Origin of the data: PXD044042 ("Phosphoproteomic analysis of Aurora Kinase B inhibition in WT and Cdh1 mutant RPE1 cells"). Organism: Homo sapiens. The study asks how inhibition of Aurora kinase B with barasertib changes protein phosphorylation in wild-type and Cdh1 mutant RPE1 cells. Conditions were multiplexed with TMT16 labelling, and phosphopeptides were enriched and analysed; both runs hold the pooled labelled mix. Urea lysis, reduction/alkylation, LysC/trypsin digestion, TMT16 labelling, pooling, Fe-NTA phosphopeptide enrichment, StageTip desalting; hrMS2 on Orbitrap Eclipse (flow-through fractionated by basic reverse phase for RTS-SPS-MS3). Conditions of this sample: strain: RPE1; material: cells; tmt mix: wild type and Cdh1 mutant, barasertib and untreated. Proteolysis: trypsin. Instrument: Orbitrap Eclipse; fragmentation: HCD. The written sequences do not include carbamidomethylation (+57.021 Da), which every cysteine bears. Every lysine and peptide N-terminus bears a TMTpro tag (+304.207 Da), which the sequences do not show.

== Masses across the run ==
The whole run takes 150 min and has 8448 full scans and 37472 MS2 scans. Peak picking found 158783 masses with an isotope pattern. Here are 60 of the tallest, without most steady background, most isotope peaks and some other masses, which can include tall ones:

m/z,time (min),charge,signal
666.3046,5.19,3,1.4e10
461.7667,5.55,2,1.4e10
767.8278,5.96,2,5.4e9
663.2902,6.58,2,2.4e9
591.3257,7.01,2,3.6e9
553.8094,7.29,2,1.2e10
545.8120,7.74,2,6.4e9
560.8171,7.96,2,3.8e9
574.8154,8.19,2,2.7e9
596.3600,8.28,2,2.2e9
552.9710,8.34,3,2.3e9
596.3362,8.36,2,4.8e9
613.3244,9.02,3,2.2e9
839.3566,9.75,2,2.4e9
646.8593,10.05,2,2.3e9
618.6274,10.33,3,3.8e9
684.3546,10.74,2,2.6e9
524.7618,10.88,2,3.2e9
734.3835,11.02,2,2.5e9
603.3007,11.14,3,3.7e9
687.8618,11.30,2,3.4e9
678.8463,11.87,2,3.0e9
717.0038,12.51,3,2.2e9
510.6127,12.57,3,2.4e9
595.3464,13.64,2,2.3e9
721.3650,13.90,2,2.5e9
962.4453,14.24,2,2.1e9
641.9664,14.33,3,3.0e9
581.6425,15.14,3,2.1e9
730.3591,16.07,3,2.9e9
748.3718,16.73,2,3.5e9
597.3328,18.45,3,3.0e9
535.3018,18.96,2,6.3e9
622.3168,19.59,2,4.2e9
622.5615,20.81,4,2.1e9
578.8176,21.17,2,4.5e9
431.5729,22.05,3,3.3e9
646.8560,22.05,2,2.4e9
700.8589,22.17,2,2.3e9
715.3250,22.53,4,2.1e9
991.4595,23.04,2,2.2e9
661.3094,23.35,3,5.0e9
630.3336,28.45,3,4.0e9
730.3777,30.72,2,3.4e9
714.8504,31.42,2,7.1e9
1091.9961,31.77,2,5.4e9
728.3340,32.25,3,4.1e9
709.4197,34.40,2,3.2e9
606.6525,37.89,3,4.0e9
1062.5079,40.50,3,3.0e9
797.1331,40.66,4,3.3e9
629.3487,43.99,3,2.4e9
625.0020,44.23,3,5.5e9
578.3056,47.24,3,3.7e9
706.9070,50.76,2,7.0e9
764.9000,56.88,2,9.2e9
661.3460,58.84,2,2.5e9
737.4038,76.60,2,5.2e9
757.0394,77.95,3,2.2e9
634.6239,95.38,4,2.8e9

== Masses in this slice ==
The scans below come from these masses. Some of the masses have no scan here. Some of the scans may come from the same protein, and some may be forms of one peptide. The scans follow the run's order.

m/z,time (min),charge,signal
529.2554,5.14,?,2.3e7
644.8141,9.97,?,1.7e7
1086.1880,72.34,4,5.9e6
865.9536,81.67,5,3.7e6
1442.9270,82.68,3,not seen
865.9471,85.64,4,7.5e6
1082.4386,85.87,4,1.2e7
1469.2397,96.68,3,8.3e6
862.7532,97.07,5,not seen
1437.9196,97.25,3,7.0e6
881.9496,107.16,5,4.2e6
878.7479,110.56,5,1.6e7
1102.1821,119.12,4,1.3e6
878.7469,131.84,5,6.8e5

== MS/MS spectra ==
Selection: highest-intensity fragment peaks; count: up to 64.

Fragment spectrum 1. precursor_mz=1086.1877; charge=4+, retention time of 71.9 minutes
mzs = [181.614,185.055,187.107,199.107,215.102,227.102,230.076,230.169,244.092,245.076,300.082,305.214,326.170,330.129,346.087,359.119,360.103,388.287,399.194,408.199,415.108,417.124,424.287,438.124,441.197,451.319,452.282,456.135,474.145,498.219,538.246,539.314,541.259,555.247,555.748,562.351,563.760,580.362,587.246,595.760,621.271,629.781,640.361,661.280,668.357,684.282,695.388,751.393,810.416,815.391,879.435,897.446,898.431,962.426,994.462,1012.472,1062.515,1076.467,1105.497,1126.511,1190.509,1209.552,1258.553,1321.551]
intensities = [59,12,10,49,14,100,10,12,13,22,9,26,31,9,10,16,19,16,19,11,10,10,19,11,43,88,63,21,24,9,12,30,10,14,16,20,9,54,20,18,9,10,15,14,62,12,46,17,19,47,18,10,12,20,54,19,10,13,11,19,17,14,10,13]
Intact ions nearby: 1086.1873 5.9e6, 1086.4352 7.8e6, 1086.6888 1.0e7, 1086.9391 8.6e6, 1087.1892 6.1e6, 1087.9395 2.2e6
Peak identities: 187.107: DV-CO internal, 199.107: PE-CO internal, 215.102: DV internal, 227.102: PE internal, 230.076: GGD internal, 244.092: QD internal, 245.076: DE internal, 305.214: cleaved tag, 326.170: DLP internal, 330.129: DVD internal, 346.087: DDD internal, 359.119: GGDE internal, 360.103: DED internal, 417.124: GDED internal, 424.287: a1, 441.197: PEVD internal, 451.319: y1, 452.282: b1, 498.219: PEVDG internal, 539.314: b2, 562.351: y2-H2O, 580.362: y2, 640.361: a3, 668.357: b3, 695.388: y3, 751.393: b4-CH4SO, 810.416: y4, 815.391: b4, 879.435: y5-H2O, 897.446: y5, 898.431: b5-CH4SO, 962.426: b5, 994.462: y6-H2O, 1012.472: y6, 1076.467: b6, 1126.511: b7-CH4SO, 1190.509: b7, 1209.552: y8-H3PO4, 1321.551: b8
First choice: FSEM[+15.9949]M[+15.9949]NNMGGDEDVDLPEVDGADDDS[+79.9663]QDSDDEK (medium); alternatively FSEM[+15.9949]M[+15.9949]NNMGGDEDVDLPEVDGADDDSQDS[+79.9663]DDEK (very low)
Localization is not certain.

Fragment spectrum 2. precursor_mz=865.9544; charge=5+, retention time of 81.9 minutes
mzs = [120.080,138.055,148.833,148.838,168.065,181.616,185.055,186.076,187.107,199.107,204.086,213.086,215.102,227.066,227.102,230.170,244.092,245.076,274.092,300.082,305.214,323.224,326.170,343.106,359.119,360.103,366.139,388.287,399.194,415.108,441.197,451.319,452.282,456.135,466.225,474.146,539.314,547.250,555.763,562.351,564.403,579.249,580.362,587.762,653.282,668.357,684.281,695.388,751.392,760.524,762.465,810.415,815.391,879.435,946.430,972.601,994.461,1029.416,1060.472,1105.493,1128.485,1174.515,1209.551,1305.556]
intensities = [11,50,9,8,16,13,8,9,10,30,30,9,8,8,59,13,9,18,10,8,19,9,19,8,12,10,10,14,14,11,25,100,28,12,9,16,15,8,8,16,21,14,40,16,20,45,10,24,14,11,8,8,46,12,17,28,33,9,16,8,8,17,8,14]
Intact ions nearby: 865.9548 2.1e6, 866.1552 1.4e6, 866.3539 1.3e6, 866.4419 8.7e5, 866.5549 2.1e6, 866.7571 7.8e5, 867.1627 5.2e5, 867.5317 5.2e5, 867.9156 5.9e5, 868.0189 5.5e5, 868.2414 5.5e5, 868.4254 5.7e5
Peak identities: 120.080: imm(F), 244.092: DGA internal, 305.214: cleaved tag, 326.170: DLP internal, 359.119: GGDE internal, 360.103: DED internal, 441.197: PEVD internal, 451.319: y1, 452.282: b1, 539.314: b2, 562.351: y2-H2O, 580.362: y2, 668.357: b3, 695.388: y3, 751.392: b4-CH4SO, 810.415: y4, 815.391: b4, 879.435: y5-H3PO4, 946.430: b5, 994.461: y6-H3PO4, 1060.472: b6, 1174.515: b7, 1209.551: y8-H3PO4, 1305.556: b8
First choice: FSEM[+15.9949]MNNMGGDEDVDLPEVDGADDDSQDS[+79.9663]DDEK (fairly high)

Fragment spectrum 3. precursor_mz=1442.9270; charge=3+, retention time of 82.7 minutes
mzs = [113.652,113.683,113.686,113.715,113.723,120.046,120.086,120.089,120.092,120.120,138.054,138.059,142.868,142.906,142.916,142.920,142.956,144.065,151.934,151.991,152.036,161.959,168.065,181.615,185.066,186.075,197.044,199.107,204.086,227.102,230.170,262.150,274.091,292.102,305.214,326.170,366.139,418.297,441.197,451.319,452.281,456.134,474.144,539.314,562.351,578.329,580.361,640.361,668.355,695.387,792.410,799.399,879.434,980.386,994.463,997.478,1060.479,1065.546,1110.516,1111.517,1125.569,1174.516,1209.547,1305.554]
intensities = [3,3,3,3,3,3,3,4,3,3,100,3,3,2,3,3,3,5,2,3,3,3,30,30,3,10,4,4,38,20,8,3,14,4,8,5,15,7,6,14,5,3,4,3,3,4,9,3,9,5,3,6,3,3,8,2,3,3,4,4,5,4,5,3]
Peak identities: 305.214: cleaved tag, 451.319: y1, 452.281: b1, 539.314: b2, 562.351: y2-H2O, 580.361: y2, 640.361: a3, 668.355: b3, 695.387: y3, 792.410: y4-H2O, 799.399: b4, 879.434: y5-H3PO4, 994.463: y6-H3PO4, 1060.479: b6, 1110.516: b7-CH4SO, 1111.517: b7-CH4SO isotope, 1174.516: b7, 1209.547: y8-H3PO4, 1305.554: b8
First choice: FSEMM[+15.9949]NNMGGDEDVDLPEVDGADDDSQDS[+79.9663]DDEK via the M+1 peak (fairly high)

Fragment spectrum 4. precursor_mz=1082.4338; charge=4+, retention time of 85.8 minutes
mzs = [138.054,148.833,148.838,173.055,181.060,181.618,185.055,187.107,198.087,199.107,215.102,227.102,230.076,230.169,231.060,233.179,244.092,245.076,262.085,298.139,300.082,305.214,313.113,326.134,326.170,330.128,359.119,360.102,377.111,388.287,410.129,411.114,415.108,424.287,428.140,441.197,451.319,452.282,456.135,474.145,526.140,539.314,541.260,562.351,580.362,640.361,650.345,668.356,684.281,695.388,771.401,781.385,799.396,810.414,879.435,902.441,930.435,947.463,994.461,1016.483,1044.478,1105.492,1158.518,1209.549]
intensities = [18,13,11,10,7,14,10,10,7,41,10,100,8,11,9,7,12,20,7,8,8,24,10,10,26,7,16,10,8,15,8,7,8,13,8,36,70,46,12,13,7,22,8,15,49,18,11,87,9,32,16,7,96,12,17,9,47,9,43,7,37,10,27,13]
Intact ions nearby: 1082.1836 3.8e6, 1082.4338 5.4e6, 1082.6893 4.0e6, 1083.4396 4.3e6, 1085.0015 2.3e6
Peak identities: 173.055: GD internal, 187.107: DV-CO internal, 199.107: PE-CO internal, 215.102: DV internal, 227.102: PE internal, 230.076: GGD internal, 231.060: DD internal, 244.092: QD internal, 245.076: DE internal, 262.085: NM[+15.9949] internal, 305.214: cleaved tag, 326.170: DLP internal, 330.128: DVD internal, 359.119: GGDE internal, 360.102: DED internal, 377.111: M[+15.9949]GGD internal, 424.287: a1, 441.197: PEVD internal, 451.319: y1, 452.282: b1, 539.314: b2, 562.351: y2-H2O, 580.362: y2, 640.361: a3, 650.345: b3-H2O, 668.356: b3, 695.388: y3, 771.401: a4, 781.385: b4-H2O, 799.396: b4, 810.414: y4, 879.435: y5-H3PO4, 902.441: a5, 930.435: b5, 994.461: y6-H3PO4, 1016.483: a6, 1044.478: b6, 1158.518: b7, 1209.549: y8-H3PO4
First choice: FSEMMNNM[+15.9949]GGDEDVDLPEVDGADDDSQDS[+79.9663]DDEK via the M+1 peak (fairly high)

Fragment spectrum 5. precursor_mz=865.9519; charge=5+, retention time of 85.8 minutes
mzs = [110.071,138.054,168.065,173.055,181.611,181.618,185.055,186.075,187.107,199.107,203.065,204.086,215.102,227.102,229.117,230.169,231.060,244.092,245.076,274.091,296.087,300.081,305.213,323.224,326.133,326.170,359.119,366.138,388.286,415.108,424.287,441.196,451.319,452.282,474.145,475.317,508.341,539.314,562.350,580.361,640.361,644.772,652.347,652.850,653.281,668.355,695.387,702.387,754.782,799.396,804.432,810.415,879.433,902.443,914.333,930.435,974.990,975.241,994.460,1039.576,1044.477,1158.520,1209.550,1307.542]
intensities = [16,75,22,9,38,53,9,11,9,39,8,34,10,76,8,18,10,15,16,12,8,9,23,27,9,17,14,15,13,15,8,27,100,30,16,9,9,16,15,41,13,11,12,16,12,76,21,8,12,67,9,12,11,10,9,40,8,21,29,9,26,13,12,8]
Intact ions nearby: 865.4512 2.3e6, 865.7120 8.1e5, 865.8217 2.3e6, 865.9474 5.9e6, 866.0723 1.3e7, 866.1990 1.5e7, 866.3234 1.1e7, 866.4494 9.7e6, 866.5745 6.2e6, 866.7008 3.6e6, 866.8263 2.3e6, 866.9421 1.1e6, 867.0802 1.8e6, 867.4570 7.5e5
The same precursor as scan 2, but 4 min later. A modification may sit on another residue here, which would move the fragments between the two sites. Recurring here: that scan's b1, b2, b3, y1, y2, y3 and y4.
Peak identities: 244.092: DGA internal, 305.213: cleaved tag, 326.170: DLP internal, 359.119: GGDE internal, 424.287: a1, 441.196: PEVD internal, 451.319: y1, 452.282: b1, 539.314: b2, 562.350: y2-H2O, 580.361: y2, 640.361: a3, 668.355: b3, 695.387: y3, 799.396: b4, 810.415: y4, 879.433: y5-H3PO4, 902.443: a5, 930.435: b5, 994.460: y6-H3PO4, 1044.477: b6, 1158.520: b7, 1209.550: y8-H3PO4
First choice: FSEMMNNM[+15.9949]GGDEDVDLPEVDGADDDSQDS[+79.9663]DDEK (fairly high)

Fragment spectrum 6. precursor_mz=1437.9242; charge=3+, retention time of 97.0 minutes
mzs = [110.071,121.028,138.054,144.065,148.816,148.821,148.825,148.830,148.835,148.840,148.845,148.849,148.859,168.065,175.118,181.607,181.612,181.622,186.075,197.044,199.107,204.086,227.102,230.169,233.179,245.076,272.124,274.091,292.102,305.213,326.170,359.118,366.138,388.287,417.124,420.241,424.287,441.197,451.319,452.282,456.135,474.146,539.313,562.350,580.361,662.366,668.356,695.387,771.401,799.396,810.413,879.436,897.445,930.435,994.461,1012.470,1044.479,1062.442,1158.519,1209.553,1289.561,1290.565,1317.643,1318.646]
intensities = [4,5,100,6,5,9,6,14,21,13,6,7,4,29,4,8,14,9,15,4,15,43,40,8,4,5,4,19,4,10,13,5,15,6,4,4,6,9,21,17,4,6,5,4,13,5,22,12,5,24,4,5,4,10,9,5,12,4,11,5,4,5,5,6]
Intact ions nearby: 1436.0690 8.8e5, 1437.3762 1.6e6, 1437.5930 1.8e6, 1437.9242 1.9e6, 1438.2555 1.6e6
Peak identities: 272.124: VDG internal, 305.213: cleaved tag, 326.170: DLP internal, 359.118: GGDE internal, 417.124: GDED internal, 424.287: a1, 441.197: PEVD internal, 451.319: y1, 452.282: b1, 539.313: b2, 562.350: y2-H2O, 580.361: y2, 668.356: b3, 695.387: y3, 771.401: a4, 799.396: b4, 810.413: y4, 879.436: y5-H2O, 897.445: y5, 930.435: b5, 994.461: y6-H2O, 1012.470: y6, 1044.479: b6, 1158.519: b7, 1209.553: y8-H3PO4, 1289.561: b8, 1290.565: b8 isotope
First choice: FSEMMNNMGGDEDVDLPEVDGADDDS[+79.9663]QDSDDEK via the M+2 peak (fairly high)

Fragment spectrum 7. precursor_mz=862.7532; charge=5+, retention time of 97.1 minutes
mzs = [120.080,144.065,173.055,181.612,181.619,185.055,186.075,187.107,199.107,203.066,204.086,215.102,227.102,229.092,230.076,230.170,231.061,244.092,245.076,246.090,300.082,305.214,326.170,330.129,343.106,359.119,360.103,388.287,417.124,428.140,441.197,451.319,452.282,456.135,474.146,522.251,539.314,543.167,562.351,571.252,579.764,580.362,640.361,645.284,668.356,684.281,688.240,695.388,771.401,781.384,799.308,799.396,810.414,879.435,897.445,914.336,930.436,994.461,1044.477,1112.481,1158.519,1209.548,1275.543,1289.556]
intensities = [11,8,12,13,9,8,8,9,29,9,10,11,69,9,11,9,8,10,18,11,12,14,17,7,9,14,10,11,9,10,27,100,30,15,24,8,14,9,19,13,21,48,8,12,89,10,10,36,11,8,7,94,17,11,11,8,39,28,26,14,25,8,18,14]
Against scan 5, this peptide measures about 15.99 Da lighter. Recurring here: that scan's b4, b5, b6, b7, y1, y2, y3 and y4.
Peak identities: 120.080: imm(F), 173.055: GD internal, 185.055: DS-H2O internal, 187.107: DV-CO internal, 199.107: PE-CO internal, 203.066: DS internal, 215.102: DV internal, 227.102: PE internal, 229.092: NN internal, 230.076: GGD internal, 231.061: DD internal, 244.092: QD internal, 245.076: DE internal, 246.090: MN internal, 305.214: cleaved tag, 326.170: DLP internal, 330.129: DVD internal, 359.119: GGDE internal, 360.103: DED internal, 417.124: GDED internal, 441.197: PEVD internal, 451.319: y1, 452.282: b1, 539.314: b2, 562.351: y2-H2O, 580.362: y2, 640.361: a3, 668.356: b3, 695.388: y3, 771.401: a4, 781.384: b4-H2O, 799.396: b4, 810.414: y4, 879.435: y5-H3PO4, 930.436: b5, 994.461: y6-H3PO4, 1044.477: b6, 1158.519: b7, 1209.548: y8-H3PO4, 1289.556: b8
First choice: FSEMMNNMGGDEDVDLPEVDGADDDSQDS[+79.9663]DDEK (medium); alternatively FSEMMNNMGGDEDVDLPEVDGADDDS[+79.9663]QDSDDEK (very low)
Localization is not certain.

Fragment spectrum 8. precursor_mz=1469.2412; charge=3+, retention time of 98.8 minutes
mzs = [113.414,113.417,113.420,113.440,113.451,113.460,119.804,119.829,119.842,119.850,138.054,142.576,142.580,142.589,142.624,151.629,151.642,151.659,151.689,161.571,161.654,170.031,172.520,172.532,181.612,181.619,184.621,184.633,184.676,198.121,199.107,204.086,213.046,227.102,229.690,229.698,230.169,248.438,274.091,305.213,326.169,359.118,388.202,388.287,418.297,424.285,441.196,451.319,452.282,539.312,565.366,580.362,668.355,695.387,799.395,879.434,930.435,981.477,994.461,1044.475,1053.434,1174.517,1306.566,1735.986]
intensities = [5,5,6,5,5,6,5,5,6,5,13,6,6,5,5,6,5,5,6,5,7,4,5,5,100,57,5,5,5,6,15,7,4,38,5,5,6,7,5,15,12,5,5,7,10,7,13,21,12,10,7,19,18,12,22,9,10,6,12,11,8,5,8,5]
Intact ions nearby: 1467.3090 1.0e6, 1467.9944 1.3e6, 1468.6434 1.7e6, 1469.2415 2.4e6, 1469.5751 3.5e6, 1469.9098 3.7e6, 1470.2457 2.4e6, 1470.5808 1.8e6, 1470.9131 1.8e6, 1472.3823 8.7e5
Compared with scan 2, this peptide measures about 79.97 Da heavier. Recurring here: scan 2's b1, b2, b3, y1, y2 and y3.
Peak identities: 305.213: cleaved tag, 326.169: DLP internal, 359.118: GGDE internal, 424.285: a1, 441.196: PEVD internal, 451.319: y1, 452.282: b1, 539.312: b2, 580.362: y2, 668.355: b3, 695.387: y3, 799.395: b4, 879.434: y5-H3PO4, 930.435: b5, 994.461: y6-H3PO4, 1044.475: b6
First choice: FSEMMNNM[+15.9949]GGDEDVDLPEVDGADDDS[+79.9663]QDS[+79.9663]DDEK (fairly high)

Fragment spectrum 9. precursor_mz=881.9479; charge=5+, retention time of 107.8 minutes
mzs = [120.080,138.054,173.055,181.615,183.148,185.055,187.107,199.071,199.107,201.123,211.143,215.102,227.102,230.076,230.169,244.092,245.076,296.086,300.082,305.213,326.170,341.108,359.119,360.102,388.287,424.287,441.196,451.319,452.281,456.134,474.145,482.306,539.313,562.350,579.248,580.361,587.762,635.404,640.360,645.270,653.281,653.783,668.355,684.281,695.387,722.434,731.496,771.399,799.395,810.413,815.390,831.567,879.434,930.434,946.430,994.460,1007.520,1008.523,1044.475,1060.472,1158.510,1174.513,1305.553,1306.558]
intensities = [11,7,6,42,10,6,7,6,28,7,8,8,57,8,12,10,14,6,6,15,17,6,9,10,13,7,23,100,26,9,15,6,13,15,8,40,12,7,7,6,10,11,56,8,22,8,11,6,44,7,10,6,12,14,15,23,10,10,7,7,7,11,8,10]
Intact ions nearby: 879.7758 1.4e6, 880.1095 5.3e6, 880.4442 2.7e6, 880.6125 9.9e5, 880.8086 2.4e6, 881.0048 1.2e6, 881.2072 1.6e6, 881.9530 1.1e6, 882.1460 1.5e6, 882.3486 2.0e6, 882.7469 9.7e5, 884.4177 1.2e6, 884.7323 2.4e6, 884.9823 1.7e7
The same neutral mass as scan 8, at another charge, but 9 min later. A modification may sit on another residue here, which would move the fragments between the two sites. Recurring here: scan 8's b1, b2, b3, b4, y1, y2 and y3.
Peak identities: 120.080: imm(F), 173.055: GD internal, 183.148: LP-CO internal, 187.107: DV-CO internal, 199.107: PE-CO internal, 211.143: LP internal, 215.102: DV internal, 227.102: PE internal, 230.076: GGD internal, 244.092: QD internal, 245.076: DE internal, 305.213: cleaved tag, 326.170: DLP internal, 359.119: GGDE internal, 360.102: DED internal, 424.287: a1, 441.196: PEVD internal, 451.319: y1, 452.281: b1, 539.313: b2, 562.350: y2-H2O, 580.361: y2, 640.360: a3, 668.355: b3, 695.387: y3, 771.399: a4, 799.395: b4, 810.413: y4, 879.434: y5-H3PO4, 946.430: b5, 994.460: y6-H3PO4, 1060.472: b6, 1174.513: b7, 1305.553: b8, 1306.558: b8 isotope
First choice: FSEMM[+15.9949]NNMGGDEDVDLPEVDGADDDS[+79.9663]QDS[+79.9663]DDEK (medium); alternatively FSEM[+15.9949]MNNMGGDEDVDLPEVDGADDDS[+79.9663]QDS[+79.9663]DDEK (very low)
Localization is not certain.

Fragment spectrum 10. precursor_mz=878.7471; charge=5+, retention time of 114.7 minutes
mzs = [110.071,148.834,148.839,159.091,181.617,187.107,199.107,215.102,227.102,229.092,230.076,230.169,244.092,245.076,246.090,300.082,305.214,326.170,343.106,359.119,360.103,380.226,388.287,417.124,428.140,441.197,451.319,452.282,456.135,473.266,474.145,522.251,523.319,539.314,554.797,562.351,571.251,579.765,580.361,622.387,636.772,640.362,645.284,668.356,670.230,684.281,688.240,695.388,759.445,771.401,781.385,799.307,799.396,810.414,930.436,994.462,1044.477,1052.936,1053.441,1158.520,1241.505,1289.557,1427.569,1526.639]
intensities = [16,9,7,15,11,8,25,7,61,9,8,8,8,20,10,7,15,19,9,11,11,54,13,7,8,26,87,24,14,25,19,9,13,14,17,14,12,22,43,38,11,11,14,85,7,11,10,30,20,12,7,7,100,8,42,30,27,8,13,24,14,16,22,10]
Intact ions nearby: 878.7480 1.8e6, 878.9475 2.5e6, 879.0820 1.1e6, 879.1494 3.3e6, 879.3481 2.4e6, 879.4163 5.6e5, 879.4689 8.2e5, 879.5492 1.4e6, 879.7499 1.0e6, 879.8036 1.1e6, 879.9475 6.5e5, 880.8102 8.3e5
Compared with scan 8, this peptide measures about 16.00 Da lighter. Recurring here: that scan's b2, b3, b4, b5, b6, y1, y2 and y3.
Peak identities: 187.107: DV-CO internal, 199.107: PE-CO internal, 215.102: DV internal, 227.102: PE internal, 229.092: NN internal, 230.076: GGD internal, 244.092: QD internal, 245.076: DE internal, 246.090: MN internal, 305.214: cleaved tag, 326.170: DLP internal, 359.119: GGDE internal, 360.103: DED internal, 417.124: GDED internal, 441.197: PEVD internal, 451.319: y1, 452.282: b1, 539.314: b2, 562.351: y2-H2O, 580.361: y2, 640.362: a3, 668.356: b3, 695.388: y3, 771.401: a4, 781.385: b4-H2O, 799.396: b4, 810.414: y4, 930.436: b5, 994.462: y6-H3PO4, 1044.477: b6, 1158.520: b7, 1289.557: b8
First choice: FSEMMNNMGGDEDVDLPEVDGADDDS[+79.9663]QDS[+79.9663]DDEK (fairly high)

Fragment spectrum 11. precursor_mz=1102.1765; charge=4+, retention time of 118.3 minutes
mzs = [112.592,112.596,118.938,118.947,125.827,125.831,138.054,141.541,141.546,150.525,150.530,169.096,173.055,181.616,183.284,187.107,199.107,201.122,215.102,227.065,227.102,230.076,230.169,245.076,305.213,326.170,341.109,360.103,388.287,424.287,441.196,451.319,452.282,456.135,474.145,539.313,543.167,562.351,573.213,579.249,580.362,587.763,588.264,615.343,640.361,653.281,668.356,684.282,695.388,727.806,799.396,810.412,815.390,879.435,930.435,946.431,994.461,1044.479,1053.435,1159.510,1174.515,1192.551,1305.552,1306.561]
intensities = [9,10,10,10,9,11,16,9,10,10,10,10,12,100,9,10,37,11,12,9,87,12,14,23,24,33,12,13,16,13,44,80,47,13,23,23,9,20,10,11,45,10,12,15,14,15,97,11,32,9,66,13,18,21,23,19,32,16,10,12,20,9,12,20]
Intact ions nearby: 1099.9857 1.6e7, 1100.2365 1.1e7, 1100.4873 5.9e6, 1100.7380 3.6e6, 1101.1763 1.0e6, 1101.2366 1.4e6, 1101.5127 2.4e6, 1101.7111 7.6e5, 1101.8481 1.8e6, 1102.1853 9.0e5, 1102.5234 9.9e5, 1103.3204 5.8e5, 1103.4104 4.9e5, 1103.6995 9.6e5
The same neutral mass as scan 8, at another charge, but 20 min later. A modification may sit on another residue here, which would move the fragments between the two sites. The peaks in common include that scan's b1, b2, b3, b4, y1, y2 and y3.
Peak identities: 230.076: GGD internal, 305.213: cleaved tag, 326.170: DLP internal, 360.103: DED internal, 424.287: a1, 441.196: PEVD internal, 451.319: y1, 452.282: b1, 539.313: b2, 562.351: y2-H2O, 580.362: y2, 640.361: a3, 668.356: b3, 695.388: y3, 799.396: b4, 810.412: y4, 879.435: y5-H3PO4, 946.431: b5, 994.461: y6-H3PO4, 1174.515: b7, 1305.552: b8
First choice: FSEMM[+15.9949]NNMGGDEDVDLPEVDGADDDS[+79.9663]QDS[+79.9663]DDEK (low); alternatively FSEM[+15.9949]MNNMGGDEDVDLPEVDGADDDS[+79.9663]QDS[+79.9663]DDEK (very low); alternatively FSEMMNNM[+15.9949]GGDEDVDLPEVDGADDDS[+79.9663]QDS[+79.9663]DDEK (very low)
Localization is not certain.

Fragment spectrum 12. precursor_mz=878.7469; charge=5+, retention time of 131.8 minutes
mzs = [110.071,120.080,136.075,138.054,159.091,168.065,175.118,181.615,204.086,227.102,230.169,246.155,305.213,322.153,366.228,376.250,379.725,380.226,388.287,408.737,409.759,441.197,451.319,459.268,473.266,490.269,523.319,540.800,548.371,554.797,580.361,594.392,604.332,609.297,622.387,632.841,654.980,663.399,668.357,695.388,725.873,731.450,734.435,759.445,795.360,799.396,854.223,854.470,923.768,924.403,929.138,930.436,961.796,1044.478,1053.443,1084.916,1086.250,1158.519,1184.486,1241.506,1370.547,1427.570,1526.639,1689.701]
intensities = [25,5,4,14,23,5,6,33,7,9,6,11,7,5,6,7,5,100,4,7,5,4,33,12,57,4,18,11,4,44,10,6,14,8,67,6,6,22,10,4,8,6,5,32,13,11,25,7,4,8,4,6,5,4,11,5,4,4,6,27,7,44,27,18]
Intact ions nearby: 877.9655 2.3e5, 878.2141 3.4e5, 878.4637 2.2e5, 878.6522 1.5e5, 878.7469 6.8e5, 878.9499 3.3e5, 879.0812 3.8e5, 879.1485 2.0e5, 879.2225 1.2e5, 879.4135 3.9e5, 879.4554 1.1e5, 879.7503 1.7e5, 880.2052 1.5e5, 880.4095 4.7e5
Same precursor as scan 10, but 17 min later. The peaks in common include scan 10's b3, b4, b5, b6, b7, y1, y2 and y3.
Peak identities: 120.080: imm(F), 305.213: cleaved tag, 451.319: y1, 580.361: y2, 668.357: b3, 695.388: y3, 799.396: b4, 930.436: b5, 1044.478: b6, 1158.519: b7
First choice: FSEMMNNMGGDEDVDLPEVDGADDDS[+79.9663]QDS[+79.9663]DDEK (fairly high)

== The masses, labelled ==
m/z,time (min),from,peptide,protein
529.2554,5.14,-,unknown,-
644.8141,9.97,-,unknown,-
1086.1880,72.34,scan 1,FSEM[+15.9949]M[+15.9949]NNMGGDEDVDLPEVDGADDDS[+79.9663]QDSDDEK (site uncertain),PTGES3
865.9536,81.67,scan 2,FSEM[+15.9949]MNNMGGDEDVDLPEVDGADDDSQDS[+79.9663]DDEK,PTGES3
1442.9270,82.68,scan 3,FSEMM[+15.9949]NNMGGDEDVDLPEVDGADDDSQDS[+79.9663]DDEK via the M+1 peak,PTGES3
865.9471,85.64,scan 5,FSEMMNNM[+15.9949]GGDEDVDLPEVDGADDDSQDS[+79.9663]DDEK,PTGES3
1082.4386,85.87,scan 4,FSEMMNNM[+15.9949]GGDEDVDLPEVDGADDDSQDS[+79.9663]DDEK via the M+1 peak,PTGES3
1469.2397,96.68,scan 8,FSEMMNNM[+15.9949]GGDEDVDLPEVDGADDDS[+79.9663]QDS[+79.9663]DDEK,PTGES3
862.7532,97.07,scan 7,FSEMMNNMGGDEDVDLPEVDGADDDSQDS[+79.9663]DDEK (site uncertain),PTGES3
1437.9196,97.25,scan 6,FSEMMNNMGGDEDVDLPEVDGADDDS[+79.9663]QDSDDEK via the M+2 peak,PTGES3
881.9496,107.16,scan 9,FSEMM[+15.9949]NNMGGDEDVDLPEVDGADDDS[+79.9663]QDS[+79.9663]DDEK (site uncertain),PTGES3
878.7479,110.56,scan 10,FSEMMNNMGGDEDVDLPEVDGADDDS[+79.9663]QDS[+79.9663]DDEK,PTGES3
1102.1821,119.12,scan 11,FSEMM[+15.9949]NNMGGDEDVDLPEVDGADDDS[+79.9663]QDS[+79.9663]DDEK (site uncertain),PTGES3
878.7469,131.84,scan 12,FSEMMNNMGGDEDVDLPEVDGADDDS[+79.9663]QDS[+79.9663]DDEK,PTGES3